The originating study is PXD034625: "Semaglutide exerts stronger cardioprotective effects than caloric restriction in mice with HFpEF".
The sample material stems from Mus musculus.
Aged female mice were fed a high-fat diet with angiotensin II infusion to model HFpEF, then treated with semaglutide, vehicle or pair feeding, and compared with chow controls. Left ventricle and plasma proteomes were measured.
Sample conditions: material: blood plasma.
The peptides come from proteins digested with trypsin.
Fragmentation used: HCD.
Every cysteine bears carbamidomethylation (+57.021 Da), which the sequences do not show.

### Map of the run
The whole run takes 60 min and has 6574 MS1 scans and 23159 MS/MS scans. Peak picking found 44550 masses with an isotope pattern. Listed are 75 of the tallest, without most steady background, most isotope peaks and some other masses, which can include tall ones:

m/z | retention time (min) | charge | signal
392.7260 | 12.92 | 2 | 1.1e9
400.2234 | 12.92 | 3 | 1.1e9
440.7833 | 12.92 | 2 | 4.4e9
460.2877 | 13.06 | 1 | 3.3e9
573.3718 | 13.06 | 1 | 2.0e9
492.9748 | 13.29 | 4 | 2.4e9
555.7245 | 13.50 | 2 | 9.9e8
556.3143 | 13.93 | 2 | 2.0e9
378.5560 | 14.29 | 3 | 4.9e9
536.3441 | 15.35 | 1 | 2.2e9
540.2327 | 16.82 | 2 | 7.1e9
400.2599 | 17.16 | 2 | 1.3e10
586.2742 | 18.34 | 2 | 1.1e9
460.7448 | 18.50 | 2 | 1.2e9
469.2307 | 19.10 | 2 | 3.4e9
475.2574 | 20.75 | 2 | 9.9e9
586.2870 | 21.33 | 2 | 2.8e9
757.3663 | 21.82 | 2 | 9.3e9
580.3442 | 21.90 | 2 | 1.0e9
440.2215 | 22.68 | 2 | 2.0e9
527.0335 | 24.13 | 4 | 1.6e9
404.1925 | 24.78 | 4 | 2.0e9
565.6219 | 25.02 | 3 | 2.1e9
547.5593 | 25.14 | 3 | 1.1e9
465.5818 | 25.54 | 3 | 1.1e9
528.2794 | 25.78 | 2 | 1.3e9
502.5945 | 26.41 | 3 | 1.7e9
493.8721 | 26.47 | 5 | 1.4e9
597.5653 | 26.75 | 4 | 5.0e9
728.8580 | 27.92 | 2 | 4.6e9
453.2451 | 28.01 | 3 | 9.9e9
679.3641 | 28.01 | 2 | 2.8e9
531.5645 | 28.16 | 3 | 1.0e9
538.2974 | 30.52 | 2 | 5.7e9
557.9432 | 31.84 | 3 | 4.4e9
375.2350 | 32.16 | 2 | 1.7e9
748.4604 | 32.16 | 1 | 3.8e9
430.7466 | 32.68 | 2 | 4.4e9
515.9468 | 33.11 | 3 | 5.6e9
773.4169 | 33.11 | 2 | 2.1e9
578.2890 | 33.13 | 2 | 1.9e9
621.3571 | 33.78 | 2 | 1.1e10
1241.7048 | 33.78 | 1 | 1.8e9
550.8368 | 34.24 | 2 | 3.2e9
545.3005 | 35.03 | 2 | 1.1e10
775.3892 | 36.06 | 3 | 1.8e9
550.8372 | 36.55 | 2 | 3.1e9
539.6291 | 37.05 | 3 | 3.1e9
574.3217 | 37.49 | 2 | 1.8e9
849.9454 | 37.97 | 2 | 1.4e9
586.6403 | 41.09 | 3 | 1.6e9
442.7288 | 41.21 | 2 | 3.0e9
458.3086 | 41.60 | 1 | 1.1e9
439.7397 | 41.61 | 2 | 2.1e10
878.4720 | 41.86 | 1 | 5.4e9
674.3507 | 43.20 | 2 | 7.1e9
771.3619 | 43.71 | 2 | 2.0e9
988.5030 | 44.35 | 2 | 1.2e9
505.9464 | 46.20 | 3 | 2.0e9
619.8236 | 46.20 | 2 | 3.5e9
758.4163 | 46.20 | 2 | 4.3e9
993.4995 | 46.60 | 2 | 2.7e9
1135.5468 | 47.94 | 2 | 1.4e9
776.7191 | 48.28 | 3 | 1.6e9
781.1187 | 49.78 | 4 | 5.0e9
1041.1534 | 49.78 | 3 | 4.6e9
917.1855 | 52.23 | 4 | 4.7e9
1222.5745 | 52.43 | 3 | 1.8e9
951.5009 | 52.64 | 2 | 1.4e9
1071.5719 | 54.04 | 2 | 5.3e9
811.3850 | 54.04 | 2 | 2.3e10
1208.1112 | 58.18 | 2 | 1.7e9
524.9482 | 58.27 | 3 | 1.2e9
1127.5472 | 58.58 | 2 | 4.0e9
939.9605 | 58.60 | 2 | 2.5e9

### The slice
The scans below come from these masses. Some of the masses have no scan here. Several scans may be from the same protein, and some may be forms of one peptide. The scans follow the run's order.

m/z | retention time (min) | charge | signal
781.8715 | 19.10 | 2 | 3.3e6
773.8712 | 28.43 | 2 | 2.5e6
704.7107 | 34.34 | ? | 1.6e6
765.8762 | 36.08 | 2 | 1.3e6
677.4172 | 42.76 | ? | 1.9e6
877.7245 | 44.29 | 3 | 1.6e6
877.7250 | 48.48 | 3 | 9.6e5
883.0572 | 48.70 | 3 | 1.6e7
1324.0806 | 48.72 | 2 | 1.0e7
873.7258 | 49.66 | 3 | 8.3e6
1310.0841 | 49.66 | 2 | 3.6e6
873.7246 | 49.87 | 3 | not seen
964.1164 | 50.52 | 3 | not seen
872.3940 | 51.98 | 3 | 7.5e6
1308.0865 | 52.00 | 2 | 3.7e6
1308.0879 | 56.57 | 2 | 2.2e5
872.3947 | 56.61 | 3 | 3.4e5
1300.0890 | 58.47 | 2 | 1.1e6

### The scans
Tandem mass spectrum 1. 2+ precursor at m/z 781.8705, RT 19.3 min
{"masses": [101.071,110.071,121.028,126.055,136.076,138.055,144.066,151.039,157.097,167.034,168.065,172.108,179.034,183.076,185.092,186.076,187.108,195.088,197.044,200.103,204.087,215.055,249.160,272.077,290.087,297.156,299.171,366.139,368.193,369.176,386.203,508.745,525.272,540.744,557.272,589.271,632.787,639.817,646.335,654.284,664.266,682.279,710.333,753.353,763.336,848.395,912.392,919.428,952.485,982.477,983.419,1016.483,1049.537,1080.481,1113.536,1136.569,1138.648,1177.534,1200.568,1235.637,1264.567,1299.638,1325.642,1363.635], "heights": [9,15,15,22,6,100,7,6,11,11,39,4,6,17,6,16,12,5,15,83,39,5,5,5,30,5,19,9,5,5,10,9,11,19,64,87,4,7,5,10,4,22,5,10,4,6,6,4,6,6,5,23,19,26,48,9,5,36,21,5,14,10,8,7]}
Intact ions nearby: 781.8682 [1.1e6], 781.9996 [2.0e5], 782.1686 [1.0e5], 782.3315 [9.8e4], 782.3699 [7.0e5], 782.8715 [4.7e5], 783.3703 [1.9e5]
Putative peptide: AQVSPPASDM[Oxidation]LQM[Oxidation]R (prob. 0.99)
Source protein: Peptidase inhibitor 16 (Pi16, Q9ET66)
Fragment matches: imm. Q = 101.071, a2 = 172.108, b2-17 = 183.076, b2 = 200.103, b3 = 299.171, b4-18 = 368.193, b4-17 = 369.176, b4 = 386.203, y9-64^2 = 508.745, y9^2 = 540.744, y10-64^2 = 557.272, y10^2 = 589.271, y11^2 = 632.787, y5-64 = 646.335, y5 = 710.333, y7-64 = 848.395, y7 = 912.392, y8-64 = 919.428, y9-64 = 1016.483, y9 = 1080.481, y10-64 = 1113.536, y10 = 1177.534, y11-64 = 1200.568, y11 = 1264.567, y12-64 = 1299.638, y12 = 1363.635

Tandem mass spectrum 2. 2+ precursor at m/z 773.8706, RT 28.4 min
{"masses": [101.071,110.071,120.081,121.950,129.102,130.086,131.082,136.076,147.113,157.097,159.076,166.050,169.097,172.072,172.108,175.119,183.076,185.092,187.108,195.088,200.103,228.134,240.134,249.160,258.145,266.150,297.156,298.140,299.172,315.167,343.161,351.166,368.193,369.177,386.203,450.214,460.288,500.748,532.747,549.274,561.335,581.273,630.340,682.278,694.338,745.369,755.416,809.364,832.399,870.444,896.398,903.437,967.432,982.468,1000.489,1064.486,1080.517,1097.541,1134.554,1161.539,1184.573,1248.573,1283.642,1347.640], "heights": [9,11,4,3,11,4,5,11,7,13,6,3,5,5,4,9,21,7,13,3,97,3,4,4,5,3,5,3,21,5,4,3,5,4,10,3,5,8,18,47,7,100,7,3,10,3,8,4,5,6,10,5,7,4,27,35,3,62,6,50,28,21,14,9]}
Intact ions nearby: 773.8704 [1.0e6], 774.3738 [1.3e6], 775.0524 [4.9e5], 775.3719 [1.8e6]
Relative to scan 1, the neutral mass is about 16.00 Da lighter. Recurring here: that scan's b2, b3 and b4. Moved by the same mass, divided by the ion's charge: that scan's y5 to 694.338, y7 to 896.398, y9 to 1064.486, y9^2 to 532.747, y10 to 1161.539.
Putative peptide: AQVSPPASDMLQM[Oxidation]R (prob. 0.90) or AQVSPPASDM[Oxidation]LQMR (prob. 0.10)
The doubt is over which residue is modified.
Source protein: Peptidase inhibitor 16 (Pi16, Q9ET66)
Fragment matches for the leading candidate: imm. Q = 101.071, int. AS-28 = 131.082, int. SP-28 = 157.097, int. AS = 159.076, int. PA = 169.097, a2 = 172.108, y1 = 175.119, b2-17 = 183.076, int. SP = 185.092, int. VS = 187.108, b2 = 200.103, int. QV = 228.134, int. PPA = 266.150, int. QVS-18 = 297.156, b3 = 299.172, int. QVS = 315.167, b4-18 = 368.193, b4-17 = 369.177, b4 = 386.203, y3 = 450.214, y9-64^2 = 500.748, y9^2 = 532.747, y10-64^2 = 549.274, y10^2 = 581.273, y5-64 = 630.340, y5 = 694.338, y6-64 = 745.369, y6 = 809.364, y7-64 = 832.399, y7 = 896.398, y8-64 = 903.437, y8 = 967.432, y9-64 = 1000.489, y9 = 1064.486, y10-64 = 1097.541, y10 = 1161.539, y11-64 = 1184.573, y11 = 1248.573, y12-64 = 1283.642, y12 = 1347.640

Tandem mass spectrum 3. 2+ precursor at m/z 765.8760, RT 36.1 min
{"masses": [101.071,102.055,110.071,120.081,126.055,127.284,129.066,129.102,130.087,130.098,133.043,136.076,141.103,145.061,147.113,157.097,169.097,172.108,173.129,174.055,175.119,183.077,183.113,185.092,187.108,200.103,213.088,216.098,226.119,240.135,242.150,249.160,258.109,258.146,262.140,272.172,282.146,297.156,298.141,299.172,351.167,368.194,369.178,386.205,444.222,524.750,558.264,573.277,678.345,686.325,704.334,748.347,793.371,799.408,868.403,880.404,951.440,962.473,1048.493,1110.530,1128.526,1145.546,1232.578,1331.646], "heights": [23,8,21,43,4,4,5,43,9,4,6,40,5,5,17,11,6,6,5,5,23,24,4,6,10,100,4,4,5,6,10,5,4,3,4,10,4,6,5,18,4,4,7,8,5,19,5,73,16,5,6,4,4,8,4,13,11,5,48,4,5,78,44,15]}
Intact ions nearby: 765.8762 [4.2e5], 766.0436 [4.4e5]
Against scan 2, the neutral mass is about 15.99 Da lighter. Shared peaks include scan 2's b2, b3, b4 and y1. Moved by the same mass: that scan's y5 to 678.345, y6 to 793.371, y7 to 880.404, y8 to 951.440, y9 to 1048.493.
Putative peptide: AQVSPPASDMLQMR (prob. 0.99)
Source protein: Peptidase inhibitor 16 (Pi16, Q9ET66)
Fragment matches: imm. Q = 101.071, int. PA-28 = 141.103, int. SP-28 = 157.097, int. PA = 169.097, a2 = 172.108, y1 = 175.119, b2-17 = 183.077, int. SP = 185.092, int. VS = 187.108, b2 = 200.103, int. LQ = 242.150, b3-17 = 282.146, b3 = 299.172, b4-18 = 368.194, b4-17 = 369.178, b4 = 386.205, y9^2 = 524.750, y10^2 = 573.277, y5 = 678.345, y6 = 793.371, y7 = 880.404, y8 = 951.440, y9 = 1048.493, y10-17 = 1128.526, y10 = 1145.546, y11 = 1232.578, y12 = 1331.646

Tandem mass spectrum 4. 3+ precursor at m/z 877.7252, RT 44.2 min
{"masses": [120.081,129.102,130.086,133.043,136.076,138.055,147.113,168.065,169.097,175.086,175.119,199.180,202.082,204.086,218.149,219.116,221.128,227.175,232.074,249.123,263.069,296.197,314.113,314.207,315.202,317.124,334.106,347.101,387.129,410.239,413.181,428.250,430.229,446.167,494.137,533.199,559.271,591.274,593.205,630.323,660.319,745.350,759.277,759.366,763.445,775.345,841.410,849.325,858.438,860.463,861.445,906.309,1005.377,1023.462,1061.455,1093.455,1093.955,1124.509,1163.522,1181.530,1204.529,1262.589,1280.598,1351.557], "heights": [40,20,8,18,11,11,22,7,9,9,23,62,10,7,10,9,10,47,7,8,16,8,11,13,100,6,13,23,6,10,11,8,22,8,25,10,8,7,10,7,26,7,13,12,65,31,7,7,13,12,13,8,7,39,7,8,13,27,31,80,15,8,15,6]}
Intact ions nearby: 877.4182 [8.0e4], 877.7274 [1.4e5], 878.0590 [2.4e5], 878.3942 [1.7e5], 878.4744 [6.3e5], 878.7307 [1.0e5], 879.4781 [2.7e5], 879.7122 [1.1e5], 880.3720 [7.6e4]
Putative peptide: LLSNW[Oxidation]EVCADM[Oxidation]VGTFTDTEDPAK (prob. 0.90)
Source protein: Retinol-binding protein 4 (Rbp4, Q00724)
Fragment matches: imm. F = 120.081, y1-18 = 129.102, y1-17 = 130.086, imm. C(cam) = 133.043, y1 = 147.113, int. PA = 169.097, a2 = 199.180, int. SN = 202.082, y2 = 218.149, int. TF-28 = 221.128, b2 = 227.175, int. CA = 232.074, int. TF = 249.123, int. DM[Oxidation] = 263.069, b3-18 = 296.197, b3 = 314.207, y3 = 315.202, int. NW[Oxidation] = 317.124, int. ADM[Oxidation] = 334.106, int. CAD = 347.101, b4-18 = 410.239, b4 = 428.250, y4 = 430.229, int. NW[Oxidation]E = 446.167, int. CADM[Oxidation] = 494.137, int. SNW[Oxidation]E = 533.199, y5 = 559.271, y11^2 = 591.274, b5 = 630.323, y6 = 660.319, b6 = 759.366, y7 = 775.345, b7-17 = 841.410, b7 = 858.438, y9 = 1023.462, y19-18^2 = 1093.455, y19-17^2 = 1093.955, y10 = 1124.509, y11-18 = 1163.522, y11 = 1181.530, b10 = 1204.529, y12-18 = 1262.589, y12 = 1280.598, b11 = 1351.557

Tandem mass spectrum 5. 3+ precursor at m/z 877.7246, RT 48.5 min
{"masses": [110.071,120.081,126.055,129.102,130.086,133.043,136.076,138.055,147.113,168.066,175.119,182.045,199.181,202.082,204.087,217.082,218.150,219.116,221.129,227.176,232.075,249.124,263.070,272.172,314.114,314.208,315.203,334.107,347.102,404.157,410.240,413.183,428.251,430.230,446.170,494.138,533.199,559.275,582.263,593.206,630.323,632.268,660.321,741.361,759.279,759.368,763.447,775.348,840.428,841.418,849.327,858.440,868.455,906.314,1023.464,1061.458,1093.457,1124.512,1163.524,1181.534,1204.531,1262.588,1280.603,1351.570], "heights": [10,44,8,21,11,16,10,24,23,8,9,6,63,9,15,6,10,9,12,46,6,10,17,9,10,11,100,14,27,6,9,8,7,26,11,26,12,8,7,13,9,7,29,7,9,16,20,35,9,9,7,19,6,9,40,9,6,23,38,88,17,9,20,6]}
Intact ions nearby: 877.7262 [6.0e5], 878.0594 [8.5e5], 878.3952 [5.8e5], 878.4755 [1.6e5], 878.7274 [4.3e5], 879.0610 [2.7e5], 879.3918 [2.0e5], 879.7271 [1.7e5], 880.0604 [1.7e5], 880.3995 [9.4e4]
Same precursor as scan 4, but 4 min later. Recurring here: that scan's y4, y5, y6, y7, y9, y10, y11 and y12.
Putative peptide: LLSNW[Oxidation]EVCADM[Oxidation]VGTFTDTEDPAK (prob. 0.90)
Source protein: Retinol-binding protein 4 (Rbp4, Q00724)
Fragment matches: imm. F = 120.081, y1-18 = 129.102, y1-17 = 130.086, imm. C(cam) = 133.043, y1 = 147.113, a2 = 199.181, int. SN = 202.082, int. TD = 217.082, y2 = 218.150, int. TF-28 = 221.129, b2 = 227.176, int. CA = 232.075, int. TF = 249.124, int. DM[Oxidation] = 263.070, b3 = 314.208, y3 = 315.203, int. ADM[Oxidation] = 334.107, int. CAD = 347.102, int. SNW[Oxidation] = 404.157, b4-18 = 410.240, b4 = 428.251, y4 = 430.230, int. NW[Oxidation]E = 446.170, int. CADM[Oxidation] = 494.138, int. SNW[Oxidation]E = 533.199, y5 = 559.275, y11-18^2 = 582.263, b5 = 630.323, y6 = 660.321, b6-18 = 741.361, b6 = 759.368, y7 = 775.348, b7-18 = 840.428, b7-17 = 841.418, b7 = 858.440, y9 = 1023.464, y19-18^2 = 1093.457, y10 = 1124.512, y11-18 = 1163.524, y11 = 1181.534, b10 = 1204.531, y12-18 = 1262.588, y12 = 1280.603, b11 = 1351.570

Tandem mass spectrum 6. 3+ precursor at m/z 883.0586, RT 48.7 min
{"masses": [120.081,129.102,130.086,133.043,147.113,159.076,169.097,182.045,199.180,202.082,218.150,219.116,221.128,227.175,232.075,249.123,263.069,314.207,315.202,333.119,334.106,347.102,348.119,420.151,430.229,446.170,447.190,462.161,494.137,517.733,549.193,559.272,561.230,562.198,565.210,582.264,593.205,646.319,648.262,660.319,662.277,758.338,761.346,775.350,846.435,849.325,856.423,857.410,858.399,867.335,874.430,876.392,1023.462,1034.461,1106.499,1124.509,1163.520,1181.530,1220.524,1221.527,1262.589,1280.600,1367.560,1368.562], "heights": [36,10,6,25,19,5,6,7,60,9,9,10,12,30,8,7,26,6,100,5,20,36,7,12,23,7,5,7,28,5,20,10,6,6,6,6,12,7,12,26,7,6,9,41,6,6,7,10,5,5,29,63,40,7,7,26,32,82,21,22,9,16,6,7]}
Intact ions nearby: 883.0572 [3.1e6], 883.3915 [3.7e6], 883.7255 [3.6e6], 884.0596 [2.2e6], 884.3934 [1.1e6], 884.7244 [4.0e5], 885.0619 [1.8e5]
Against scan 4, this peptide measures about 16.00 Da heavier. Shared peaks include that scan's y3, y4, y5, y6, y9, y10, y11 and y12. Shifted by that mass: scan 4's b5 to 646.319, b7 to 874.430, b10 to 1220.524, b11 to 1367.560.
Putative peptide: LLSNW[Dioxidation]EVCADM[Oxidation]VGTFTDTEDPAK (prob. 0.85)
Source protein: Retinol-binding protein 4 (Rbp4, Q00724)
Fragment matches: imm. F = 120.081, y1-18 = 129.102, y1-17 = 130.086, imm. C(cam) = 133.043, y1 = 147.113, int. GT = 159.076, int. PA = 169.097, a2 = 199.180, int. SN = 202.082, y2 = 218.150, int. TF-28 = 221.128, b2 = 227.175, int. CA = 232.075, int. TF = 249.123, int. DM[Oxidation] = 263.069, b3 = 314.207, y3 = 315.202, int. NW[Dioxidation] = 333.119, int. ADM[Oxidation] = 334.106, int. CAD = 347.102, int. W[Dioxidation]E = 348.119, int. SNW[Dioxidation] = 420.151, y4 = 430.229, int. VCAD = 446.170, int. W[Dioxidation]EV = 447.190, int. NW[Dioxidation]E = 462.161, int. CADM[Oxidation] = 494.137, int. SNW[Dioxidation]E = 549.193, y5 = 559.272, int. NW[Dioxidation]EV = 561.230, y11-18^2 = 582.264, b5 = 646.319, y6 = 660.319, b6-17 = 758.338, a7 = 846.435, b7-18 = 856.423, b7-17 = 857.410, b7 = 874.430, y8 = 876.392, y9 = 1023.462, b8 = 1034.461, y10-18 = 1106.499, y10 = 1124.509, y11-18 = 1163.520, y11 = 1181.530, b10 = 1220.524, b10 M+1 = 1221.527, y12-18 = 1262.589, y12 = 1280.600, b11 = 1367.560, b11 M+1 = 1368.562

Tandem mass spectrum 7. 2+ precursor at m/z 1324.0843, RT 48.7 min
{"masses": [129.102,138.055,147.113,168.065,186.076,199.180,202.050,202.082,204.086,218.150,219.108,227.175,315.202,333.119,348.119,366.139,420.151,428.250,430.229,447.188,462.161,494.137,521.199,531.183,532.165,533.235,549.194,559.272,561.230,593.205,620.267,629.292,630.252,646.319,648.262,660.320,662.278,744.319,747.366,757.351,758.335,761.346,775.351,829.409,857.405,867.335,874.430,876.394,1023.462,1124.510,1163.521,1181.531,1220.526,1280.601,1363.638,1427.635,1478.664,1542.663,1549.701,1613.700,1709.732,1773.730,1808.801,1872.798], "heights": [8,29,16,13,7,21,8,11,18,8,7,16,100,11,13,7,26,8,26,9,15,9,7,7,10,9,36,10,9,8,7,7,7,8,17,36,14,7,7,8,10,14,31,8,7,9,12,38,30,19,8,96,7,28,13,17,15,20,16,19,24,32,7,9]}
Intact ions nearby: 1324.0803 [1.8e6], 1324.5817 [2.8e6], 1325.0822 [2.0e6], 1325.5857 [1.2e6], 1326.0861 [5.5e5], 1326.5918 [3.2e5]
Same neutral mass as scan 6, in a different charge state and at about the same time. Recurring here: scan 6's y4, y5, y6, y8, y9, y10, y11 and y12.
Putative peptide: LLSNW[Dioxidation]EVCADM[Oxidation]VGTFTDTEDPAK (prob. 0.90)
Source protein: Retinol-binding protein 4 (Rbp4, Q00724)
Fragment matches: y1-18 = 129.102, y1 = 147.113, a2 = 199.180, int. SN = 202.082, y2 = 218.150, b2 = 227.175, y3 = 315.202, int. NW[Dioxidation] = 333.119, int. W[Dioxidation]E = 348.119, int. SNW[Dioxidation] = 420.151, b4 = 428.250, y4 = 430.229, int. W[Dioxidation]EV = 447.188, int. NW[Dioxidation]E = 462.161, int. CADM[Oxidation] = 494.137, int. LSNW[Dioxidation] = 533.235, int. SNW[Dioxidation]E = 549.194, y5 = 559.272, int. NW[Dioxidation]EV = 561.230, b5-17 = 629.292, b5 = 646.319, y6 = 660.320, b6-18 = 757.351, b6-17 = 758.335, b7-17 = 857.405, b7 = 874.430, y8 = 876.394, y9 = 1023.462, y10 = 1124.510, y11-18 = 1163.521, y11 = 1181.531, b10 = 1220.526, y12 = 1280.601, y13-64 = 1363.638, y13 = 1427.635, y14-64 = 1478.664, y14 = 1542.663, y15-64 = 1549.701, y15 = 1613.700, y16-64 = 1709.732, y16 = 1773.730, y17-64 = 1808.801, b16 = 1872.798

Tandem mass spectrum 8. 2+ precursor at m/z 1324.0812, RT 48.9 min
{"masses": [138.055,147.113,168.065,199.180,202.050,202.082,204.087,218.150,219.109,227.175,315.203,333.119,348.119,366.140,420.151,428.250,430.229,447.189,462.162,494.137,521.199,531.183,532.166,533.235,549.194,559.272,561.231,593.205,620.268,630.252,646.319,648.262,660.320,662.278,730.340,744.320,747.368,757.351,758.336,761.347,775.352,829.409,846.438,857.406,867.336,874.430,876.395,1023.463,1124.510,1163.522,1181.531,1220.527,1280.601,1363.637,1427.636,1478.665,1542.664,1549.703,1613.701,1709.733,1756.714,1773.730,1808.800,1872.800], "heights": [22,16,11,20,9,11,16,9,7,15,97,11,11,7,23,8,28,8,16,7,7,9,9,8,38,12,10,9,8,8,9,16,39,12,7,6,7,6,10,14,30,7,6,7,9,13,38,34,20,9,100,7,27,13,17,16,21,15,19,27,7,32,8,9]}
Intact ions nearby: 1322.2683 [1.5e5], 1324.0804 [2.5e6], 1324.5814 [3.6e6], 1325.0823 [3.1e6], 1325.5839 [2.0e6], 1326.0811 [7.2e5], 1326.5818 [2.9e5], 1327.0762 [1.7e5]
Same neutral mass as scan 6, at another charge and at about the same time. Shared peaks include scan 6's y4, y5, y6, y8, y9, y10, y11 and y12.
Putative peptide: LLSNW[Dioxidation]EVCADM[Oxidation]VGTFTDTEDPAK (prob. 0.90)
Source protein: Retinol-binding protein 4 (Rbp4, Q00724)
Fragment matches: y1 = 147.113, a2 = 199.180, int. SN = 202.082, y2 = 218.150, b2 = 227.175, y3 = 315.203, int. NW[Dioxidation] = 333.119, int. W[Dioxidation]E = 348.119, int. SNW[Dioxidation] = 420.151, b4 = 428.250, y4 = 430.229, int. W[Dioxidation]EV = 447.189, int. NW[Dioxidation]E = 462.162, int. CADM[Oxidation] = 494.137, int. LSNW[Dioxidation] = 533.235, int. SNW[Dioxidation]E = 549.194, y5 = 559.272, int. NW[Dioxidation]EV = 561.231, b5 = 646.319, y6 = 660.320, b6-18 = 757.351, b6-17 = 758.336, a7 = 846.438, b7-17 = 857.406, b7 = 874.430, y8 = 876.395, y9 = 1023.463, y10 = 1124.510, y11-18 = 1163.522, y11 = 1181.531, b10 = 1220.527, y12 = 1280.601, y13-64 = 1363.637, y13 = 1427.636, y14-64 = 1478.665, y14 = 1542.664, y15-64 = 1549.703, y15 = 1613.701, y16-64 = 1709.733, y16-17 = 1756.714, y16 = 1773.730, y17-64 = 1808.800, b16 = 1872.800

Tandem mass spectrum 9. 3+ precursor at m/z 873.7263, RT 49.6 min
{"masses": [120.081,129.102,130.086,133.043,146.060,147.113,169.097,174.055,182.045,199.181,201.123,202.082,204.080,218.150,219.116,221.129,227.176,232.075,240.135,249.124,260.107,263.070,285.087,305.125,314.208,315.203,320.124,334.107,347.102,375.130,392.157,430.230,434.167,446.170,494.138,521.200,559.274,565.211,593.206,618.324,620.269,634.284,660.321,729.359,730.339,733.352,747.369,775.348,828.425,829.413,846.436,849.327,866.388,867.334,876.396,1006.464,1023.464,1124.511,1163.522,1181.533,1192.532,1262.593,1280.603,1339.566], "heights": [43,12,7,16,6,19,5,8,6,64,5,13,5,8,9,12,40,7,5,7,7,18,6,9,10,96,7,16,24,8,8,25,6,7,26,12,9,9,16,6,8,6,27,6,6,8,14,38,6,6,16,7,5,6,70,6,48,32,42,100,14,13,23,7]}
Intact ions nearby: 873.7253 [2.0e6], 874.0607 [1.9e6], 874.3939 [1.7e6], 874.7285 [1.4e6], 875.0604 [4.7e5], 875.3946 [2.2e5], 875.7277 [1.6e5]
Against scan 5, this peptide measures about 11.99 Da lighter. The peaks in common include scan 5's y4, y5, y6, y7, y9, y10, y11 and y12. Shifted by that mass: scan 5's b5 to 618.324, b6 to 747.369, b7 to 846.436, b10 to 1192.532, b11 to 1339.566.
Putative peptide: LLSNW[Trp->Kynurenin]EVCADM[Oxidation]VGTFTDTEDPAK (prob. 0.85)
Source protein: Retinol-binding protein 4 (Rbp4, Q00724)
Fragment matches: imm. F = 120.081, y1-18 = 129.102, y1-17 = 130.086, imm. C(cam) = 133.043, y1 = 147.113, int. PA = 169.097, a2 = 199.181, y2-17 = 201.123, int. SN = 202.082, int. CA-28 = 204.080, y2 = 218.150, int. TF-28 = 221.129, b2 = 227.176, int. CA = 232.075, int. TF = 249.124, int. VC = 260.107, int. DM[Oxidation] = 263.070, int. NW[Trp->Kynurenin] = 305.125, b3 = 314.208, y3 = 315.203, int. W[Trp->Kynurenin]E = 320.124, int. ADM[Oxidation] = 334.107, int. CAD = 347.102, int. SNW[Trp->Kynurenin] = 392.157, y4 = 430.230, int. NW[Trp->Kynurenin]E = 434.167, int. VCAD = 446.170, int. CADM[Oxidation] = 494.138, int. SNW[Trp->Kynurenin]E = 521.200, y5 = 559.274, b5 = 618.324, y6 = 660.321, b6-18 = 729.359, b6-17 = 730.339, b6 = 747.369, y7 = 775.348, b7-18 = 828.425, b7-17 = 829.413, b7 = 846.436, y8 = 876.396, b8 = 1006.464, y9 = 1023.464, y10 = 1124.511, y11-18 = 1163.522, y11 = 1181.533, b10 = 1192.532, y12-18 = 1262.593, y12 = 1280.603, b11 = 1339.566

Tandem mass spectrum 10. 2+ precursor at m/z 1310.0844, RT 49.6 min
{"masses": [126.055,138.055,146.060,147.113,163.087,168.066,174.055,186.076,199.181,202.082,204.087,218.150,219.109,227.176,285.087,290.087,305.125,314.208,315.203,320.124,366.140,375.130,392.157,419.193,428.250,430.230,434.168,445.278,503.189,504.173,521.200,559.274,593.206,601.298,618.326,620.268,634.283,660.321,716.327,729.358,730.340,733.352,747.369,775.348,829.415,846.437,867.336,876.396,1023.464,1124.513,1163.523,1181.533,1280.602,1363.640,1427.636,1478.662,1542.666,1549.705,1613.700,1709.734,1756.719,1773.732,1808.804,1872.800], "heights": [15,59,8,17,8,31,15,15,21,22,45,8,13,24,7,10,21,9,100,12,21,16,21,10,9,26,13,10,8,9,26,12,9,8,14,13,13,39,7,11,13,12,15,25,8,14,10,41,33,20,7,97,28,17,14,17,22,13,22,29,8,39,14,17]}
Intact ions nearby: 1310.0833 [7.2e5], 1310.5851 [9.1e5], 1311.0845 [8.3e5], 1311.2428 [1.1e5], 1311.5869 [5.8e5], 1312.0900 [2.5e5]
The same neutral mass as scan 9, at another charge and at about the same time. Shared peaks include that scan's y5, y6, y7, y8, y9, y10, y11 and y12.
Putative peptide: LLSNW[Trp->Kynurenin]EVCADM[Oxidation]VGTFTDTEDPAK (prob. 0.90)
Source protein: Retinol-binding protein 4 (Rbp4, Q00724)
Fragment matches: y1 = 147.113, a2 = 199.181, int. SN = 202.082, y2 = 218.150, b2 = 227.176, int. NW[Trp->Kynurenin] = 305.125, b3 = 314.208, y3 = 315.203, int. W[Trp->Kynurenin]E = 320.124, int. SNW[Trp->Kynurenin] = 392.157, int. W[Trp->Kynurenin]EV = 419.193, b4 = 428.250, y4 = 430.230, int. NW[Trp->Kynurenin]E = 434.168, int. SNW[Trp->Kynurenin]E = 521.200, y5 = 559.274, b5-17 = 601.298, b5 = 618.326, y6 = 660.321, b6-18 = 729.358, b6-17 = 730.340, b6 = 747.369, y7 = 775.348, b7-17 = 829.415, b7 = 846.437, y8 = 876.396, y9 = 1023.464, y10 = 1124.513, y11-18 = 1163.523, y11 = 1181.533, y12 = 1280.602, y13-64 = 1363.640, y13 = 1427.636, y14-64 = 1478.662, y14 = 1542.666, y15-64 = 1549.705, y15 = 1613.700, y16-64 = 1709.734, y16-17 = 1756.719, y16 = 1773.732, y17-64 = 1808.804, y17 = 1872.800

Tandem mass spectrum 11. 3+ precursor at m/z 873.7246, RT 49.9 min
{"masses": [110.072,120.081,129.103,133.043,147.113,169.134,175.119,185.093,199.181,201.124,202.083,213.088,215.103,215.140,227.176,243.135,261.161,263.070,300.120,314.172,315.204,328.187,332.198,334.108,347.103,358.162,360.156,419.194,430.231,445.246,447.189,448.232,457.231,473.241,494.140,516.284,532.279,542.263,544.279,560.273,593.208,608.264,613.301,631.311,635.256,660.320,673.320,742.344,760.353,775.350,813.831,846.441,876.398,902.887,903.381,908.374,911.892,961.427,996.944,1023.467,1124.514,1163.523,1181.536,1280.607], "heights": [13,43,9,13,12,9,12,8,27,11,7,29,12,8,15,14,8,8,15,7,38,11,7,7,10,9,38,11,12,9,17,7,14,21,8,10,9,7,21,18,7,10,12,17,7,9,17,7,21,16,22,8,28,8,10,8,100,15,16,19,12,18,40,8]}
The same neutral mass as scan 10, at another charge and at about the same time. Recurring here: that scan's y4, y6, y7, y8, y9, y10, y11 and y12.
Putative peptide: LLSNW[Trp->Kynurenin]EVCADM[Oxidation]VGTFTDTEDPAK (prob. 0.80)
Source protein: Retinol-binding protein 4 (Rbp4, Q00724), if the peptide is right
Fragment matches: imm. F = 120.081, y1-18 = 129.103, imm. C(cam) = 133.043, y1 = 147.113, a2 = 199.181, y2-17 = 201.124, b2 = 227.176, y3 = 315.204, int. ADM[Oxidation] = 334.108, int. CAD = 347.103, int. W[Trp->Kynurenin]EV = 419.194, y4 = 430.231, int. CADM[Oxidation] = 494.140, y6 = 660.320, y7 = 775.350, b7 = 846.441, y8 = 876.398, y9 = 1023.467, y10 = 1124.514, y11-18 = 1163.523, y11 = 1181.536, y12 = 1280.607

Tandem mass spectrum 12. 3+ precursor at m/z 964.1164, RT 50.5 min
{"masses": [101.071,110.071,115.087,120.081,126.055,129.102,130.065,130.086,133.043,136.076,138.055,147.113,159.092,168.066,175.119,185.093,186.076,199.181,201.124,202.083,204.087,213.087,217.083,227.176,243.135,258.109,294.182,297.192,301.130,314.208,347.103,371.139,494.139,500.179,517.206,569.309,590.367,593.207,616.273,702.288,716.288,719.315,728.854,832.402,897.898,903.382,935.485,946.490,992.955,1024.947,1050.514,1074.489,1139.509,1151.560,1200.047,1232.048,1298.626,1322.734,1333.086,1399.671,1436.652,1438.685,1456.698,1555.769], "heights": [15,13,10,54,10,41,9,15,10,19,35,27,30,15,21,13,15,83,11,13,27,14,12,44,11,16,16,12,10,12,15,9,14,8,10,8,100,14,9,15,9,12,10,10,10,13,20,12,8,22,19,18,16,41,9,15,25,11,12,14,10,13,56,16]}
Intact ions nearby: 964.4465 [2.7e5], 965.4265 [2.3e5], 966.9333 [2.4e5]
Compared with scan 4, this peptide measures about 259.17 Da heavier. Shared peaks include scan 4's b2, b3 and y1.
Putative peptide: LLSNWEVCADM[Oxidation]VGTFTDTEDPAKFK (prob. 0.99)
Source protein: Retinol-binding protein 4 (Rbp4, Q00724)
Fragment matches: imm. F = 120.081, y1-18 = 129.102, y1-17 = 130.086, imm. C(cam) = 133.043, y1 = 147.113, imm. W = 159.092, int. DP-28 = 185.093, a2 = 199.181, int. LS = 201.124, int. SN = 202.083, int. DP = 213.087, int. TD = 217.083, b2 = 227.176, y2 = 294.182, int. PAK = 297.192, int. NW = 301.130, b3 = 314.208, int. CAD = 347.103, int. CADM[Oxidation] = 494.139, int. SNWE = 517.206, y5 = 590.367, y13^2 = 728.854, y8 = 935.485, y18-64^2 = 992.955, y18^2 = 1024.947, y9 = 1050.514, y19^2 = 1074.489, y10 = 1151.560, y21-64^2 = 1200.047, y21^2 = 1232.048, y11 = 1298.626, y12 = 1399.671, y13-18 = 1438.685, y13 = 1456.698, y14 = 1555.769

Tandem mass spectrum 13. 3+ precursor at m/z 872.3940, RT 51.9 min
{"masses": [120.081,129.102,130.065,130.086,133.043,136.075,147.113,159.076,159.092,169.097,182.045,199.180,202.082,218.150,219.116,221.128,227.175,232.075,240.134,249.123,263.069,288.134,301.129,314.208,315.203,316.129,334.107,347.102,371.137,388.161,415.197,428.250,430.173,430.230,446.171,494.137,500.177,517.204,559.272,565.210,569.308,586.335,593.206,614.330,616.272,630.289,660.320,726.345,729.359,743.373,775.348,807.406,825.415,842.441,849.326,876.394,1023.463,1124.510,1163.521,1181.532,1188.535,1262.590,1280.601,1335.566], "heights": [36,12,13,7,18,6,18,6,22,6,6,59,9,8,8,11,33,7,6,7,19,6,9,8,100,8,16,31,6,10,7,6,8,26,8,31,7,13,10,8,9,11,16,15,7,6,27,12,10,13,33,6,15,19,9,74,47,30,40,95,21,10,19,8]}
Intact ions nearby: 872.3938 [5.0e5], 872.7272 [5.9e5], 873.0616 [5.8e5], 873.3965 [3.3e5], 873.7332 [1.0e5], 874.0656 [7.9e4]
Relative to scan 5, this peptide measures about 15.99 Da lighter. Recurring here: that scan's y4, y5, y6, y7, y9, y10, y11 and y12. Moved by the same mass: scan 5's b5 to 614.330, b6 to 743.373, b7 to 842.441, b10 to 1188.535, b11 to 1335.566.
Putative peptide: LLSNWEVCADM[Oxidation]VGTFTDTEDPAK (prob. 0.99)
Source protein: Retinol-binding protein 4 (Rbp4, Q00724)
Fragment matches: imm. F = 120.081, y1-18 = 129.102, y1-17 = 130.086, imm. C(cam) = 133.043, y1 = 147.113, int. GT = 159.076, imm. W = 159.092, int. PA = 169.097, a2 = 199.180, int. SN = 202.082, y2 = 218.150, int. TF-28 = 221.128, b2 = 227.175, int. CA = 232.075, int. TF = 249.123, int. DM[Oxidation] = 263.069, int. WE-28 = 288.134, int. NW = 301.129, b3 = 314.208, y3 = 315.203, int. WE = 316.129, int. ADM[Oxidation] = 334.107, int. CAD = 347.102, int. SNW = 388.161, int. WEV = 415.197, b4 = 428.250, int. NWE = 430.173, y4 = 430.230, int. VCAD = 446.171, int. CADM[Oxidation] = 494.137, int. SNWE = 517.204, y5 = 559.272, a5 = 586.335, b5 = 614.330, y6 = 660.320, b6-17 = 726.345, b6 = 743.373, y7 = 775.348, b7-17 = 825.415, b7 = 842.441, y8 = 876.394, y9 = 1023.463, y10 = 1124.510, y11-18 = 1163.521, y11 = 1181.532, b10 = 1188.535, y12-18 = 1262.590, y12 = 1280.601, b11 = 1335.566

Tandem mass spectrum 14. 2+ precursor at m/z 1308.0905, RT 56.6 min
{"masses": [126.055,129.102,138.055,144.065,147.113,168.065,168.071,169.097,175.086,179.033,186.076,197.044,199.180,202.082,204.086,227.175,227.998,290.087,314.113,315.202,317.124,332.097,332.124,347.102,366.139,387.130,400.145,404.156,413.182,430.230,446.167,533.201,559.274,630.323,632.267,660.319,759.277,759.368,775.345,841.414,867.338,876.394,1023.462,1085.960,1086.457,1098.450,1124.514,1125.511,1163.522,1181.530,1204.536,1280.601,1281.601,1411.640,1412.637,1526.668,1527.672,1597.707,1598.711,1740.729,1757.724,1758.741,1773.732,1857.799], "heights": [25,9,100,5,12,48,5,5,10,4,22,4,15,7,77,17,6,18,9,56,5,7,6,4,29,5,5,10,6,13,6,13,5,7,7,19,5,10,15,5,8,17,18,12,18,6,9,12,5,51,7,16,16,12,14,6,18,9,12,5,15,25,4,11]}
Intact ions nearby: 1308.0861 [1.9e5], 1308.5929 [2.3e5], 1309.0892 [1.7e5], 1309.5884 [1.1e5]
Same neutral mass as scan 13, in a different charge state, but 5 min later. A modification may sit on another residue here, which would move the fragments between the two sites. Shared peaks include scan 13's y5, y6, y7, y8, y9, y10, y11 and y12.
Putative peptide: LLSNW[Oxidation]EVCADMVGTFTDTEDPAK (prob. 0.99)
Source protein: Retinol-binding protein 4 (Rbp4, Q00724)
Fragment matches: y1-18 = 129.102, y1 = 147.113, a2 = 199.180, b2 = 227.175, y3 = 315.202, int. CAD = 347.102, int. SNW[Oxidation] = 404.156, y4 = 430.230, int. NW[Oxidation]E = 446.167, int. SNW[Oxidation]E = 533.201, y5 = 559.274, b5 = 630.323, y6 = 660.319, b6 = 759.368, y7 = 775.345, b7-17 = 841.414, y8 = 876.394, y9 = 1023.462, y19-17^2 = 1085.960, y19-17^2 M+1 = 1086.457, y10 = 1124.514, y10 M+1 = 1125.511, y11-18 = 1163.522, y11 = 1181.530, b10 = 1204.536, y12 = 1280.601, y12 M+1 = 1281.601, y13 = 1411.640, y13 M+1 = 1412.637, y14 = 1526.668, y15 = 1597.707, y15 M+1 = 1598.711, y16 = 1757.724, y16 M+1 = 1758.741

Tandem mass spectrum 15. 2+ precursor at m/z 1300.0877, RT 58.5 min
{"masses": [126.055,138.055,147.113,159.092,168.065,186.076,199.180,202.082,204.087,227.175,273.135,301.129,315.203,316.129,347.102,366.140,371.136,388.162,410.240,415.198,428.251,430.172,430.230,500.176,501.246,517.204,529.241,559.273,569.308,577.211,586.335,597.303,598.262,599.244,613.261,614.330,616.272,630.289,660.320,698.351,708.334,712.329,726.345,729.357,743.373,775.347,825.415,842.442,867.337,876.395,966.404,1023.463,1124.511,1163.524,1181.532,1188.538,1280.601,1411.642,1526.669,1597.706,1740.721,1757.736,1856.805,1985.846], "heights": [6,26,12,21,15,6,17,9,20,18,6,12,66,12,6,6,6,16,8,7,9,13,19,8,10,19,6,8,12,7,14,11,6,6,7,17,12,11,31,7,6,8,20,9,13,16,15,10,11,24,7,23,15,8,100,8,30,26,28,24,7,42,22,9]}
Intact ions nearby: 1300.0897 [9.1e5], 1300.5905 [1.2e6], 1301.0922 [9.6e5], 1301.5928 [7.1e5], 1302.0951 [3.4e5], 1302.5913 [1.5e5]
Relative to scan 13, the neutral mass is about 16.00 Da lighter. Shared peaks include scan 13's y5, y6, y7, y8, y9, y10, y11 and y12.
Putative peptide: LLSNWEVCADMVGTFTDTEDPAK (prob. 0.99)
Source protein: Retinol-binding protein 4 (Rbp4, Q00724)
Fragment matches: y1 = 147.113, imm. W = 159.092, a2 = 199.180, int. SN = 202.082, b2 = 227.175, int. NW-28 = 273.135, int. NW = 301.129, y3 = 315.203, int. WE = 316.129, int. CAD = 347.102, int. SNW = 388.162, b4-18 = 410.240, int. WEV = 415.198, b4 = 428.251, int. NWE = 430.172, y4 = 430.230, int. LSNW = 501.246, int. SNWE = 517.204, int. NWEV = 529.241, y5 = 559.273, a5 = 586.335, b5-17 = 597.303, b5 = 614.330, y6 = 660.320, b6-17 = 726.345, b6 = 743.373, y7 = 775.347, b7-17 = 825.415, b7 = 842.442, y8 = 876.395, y9 = 1023.463, y10 = 1124.511, y11-18 = 1163.524, y11 = 1181.532, b10 = 1188.538, y12 = 1280.601, y13 = 1411.642, y14 = 1526.669, y15 = 1597.706, y16-17 = 1740.721, y16 = 1757.736, y17 = 1856.805, y18 = 1985.846

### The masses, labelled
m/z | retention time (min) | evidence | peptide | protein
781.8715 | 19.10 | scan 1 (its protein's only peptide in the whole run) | AQVSPPASDM[Oxidation]LQM[Oxidation]R | Pi16 (rests on one peptide)
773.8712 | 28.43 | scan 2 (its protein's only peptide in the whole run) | AQVSPPASDMLQM[Oxidation]R (site uncertain) | Pi16 (rests on one peptide)
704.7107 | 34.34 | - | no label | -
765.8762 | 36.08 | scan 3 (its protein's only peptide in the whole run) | AQVSPPASDMLQMR | Pi16 (rests on one peptide)
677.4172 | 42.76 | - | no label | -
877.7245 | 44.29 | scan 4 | LLSNW[Oxidation]EVCADM[Oxidation]VGTFTDTEDPAK | Rbp4
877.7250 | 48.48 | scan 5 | LLSNW[Oxidation]EVCADM[Oxidation]VGTFTDTEDPAK | Rbp4
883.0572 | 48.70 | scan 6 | LLSNW[Dioxidation]EVCADM[Oxidation]VGTFTDTEDPAK | Rbp4
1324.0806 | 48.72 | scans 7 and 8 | LLSNW[Dioxidation]EVCADM[Oxidation]VGTFTDTEDPAK | Rbp4
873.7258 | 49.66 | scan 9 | LLSNW[Trp->Kynurenin]EVCADM[Oxidation]VGTFTDTEDPAK | Rbp4
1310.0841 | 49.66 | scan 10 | LLSNW[Trp->Kynurenin]EVCADM[Oxidation]VGTFTDTEDPAK | Rbp4
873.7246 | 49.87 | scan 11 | LLSNW[Trp->Kynurenin]EVCADM[Oxidation]VGTFTDTEDPAK (uncertain) | Rbp4, if the peptide is right
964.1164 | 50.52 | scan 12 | LLSNWEVCADM[Oxidation]VGTFTDTEDPAKFK | Rbp4
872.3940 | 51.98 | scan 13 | LLSNWEVCADM[Oxidation]VGTFTDTEDPAK | Rbp4
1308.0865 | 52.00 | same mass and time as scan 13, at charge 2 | LLSNWEVCADM[Oxidation]VGTFTDTEDPAK | Rbp4
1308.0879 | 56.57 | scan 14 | LLSNW[Oxidation]EVCADMVGTFTDTEDPAK | Rbp4
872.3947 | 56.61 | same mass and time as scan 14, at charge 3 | LLSNW[Oxidation]EVCADMVGTFTDTEDPAK | Rbp4
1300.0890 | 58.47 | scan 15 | LLSNWEVCADMVGTFTDTEDPAK | Rbp4

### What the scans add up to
- Scans 4, 5, 6, 7, 8, 9, 10, 12, 13, 14 and 15: 2 peptides of Retinol-binding protein 4 (Rbp4, Q00724). These scans cover residues 81-105 of its 201 residues. Scan 11 may belong here too.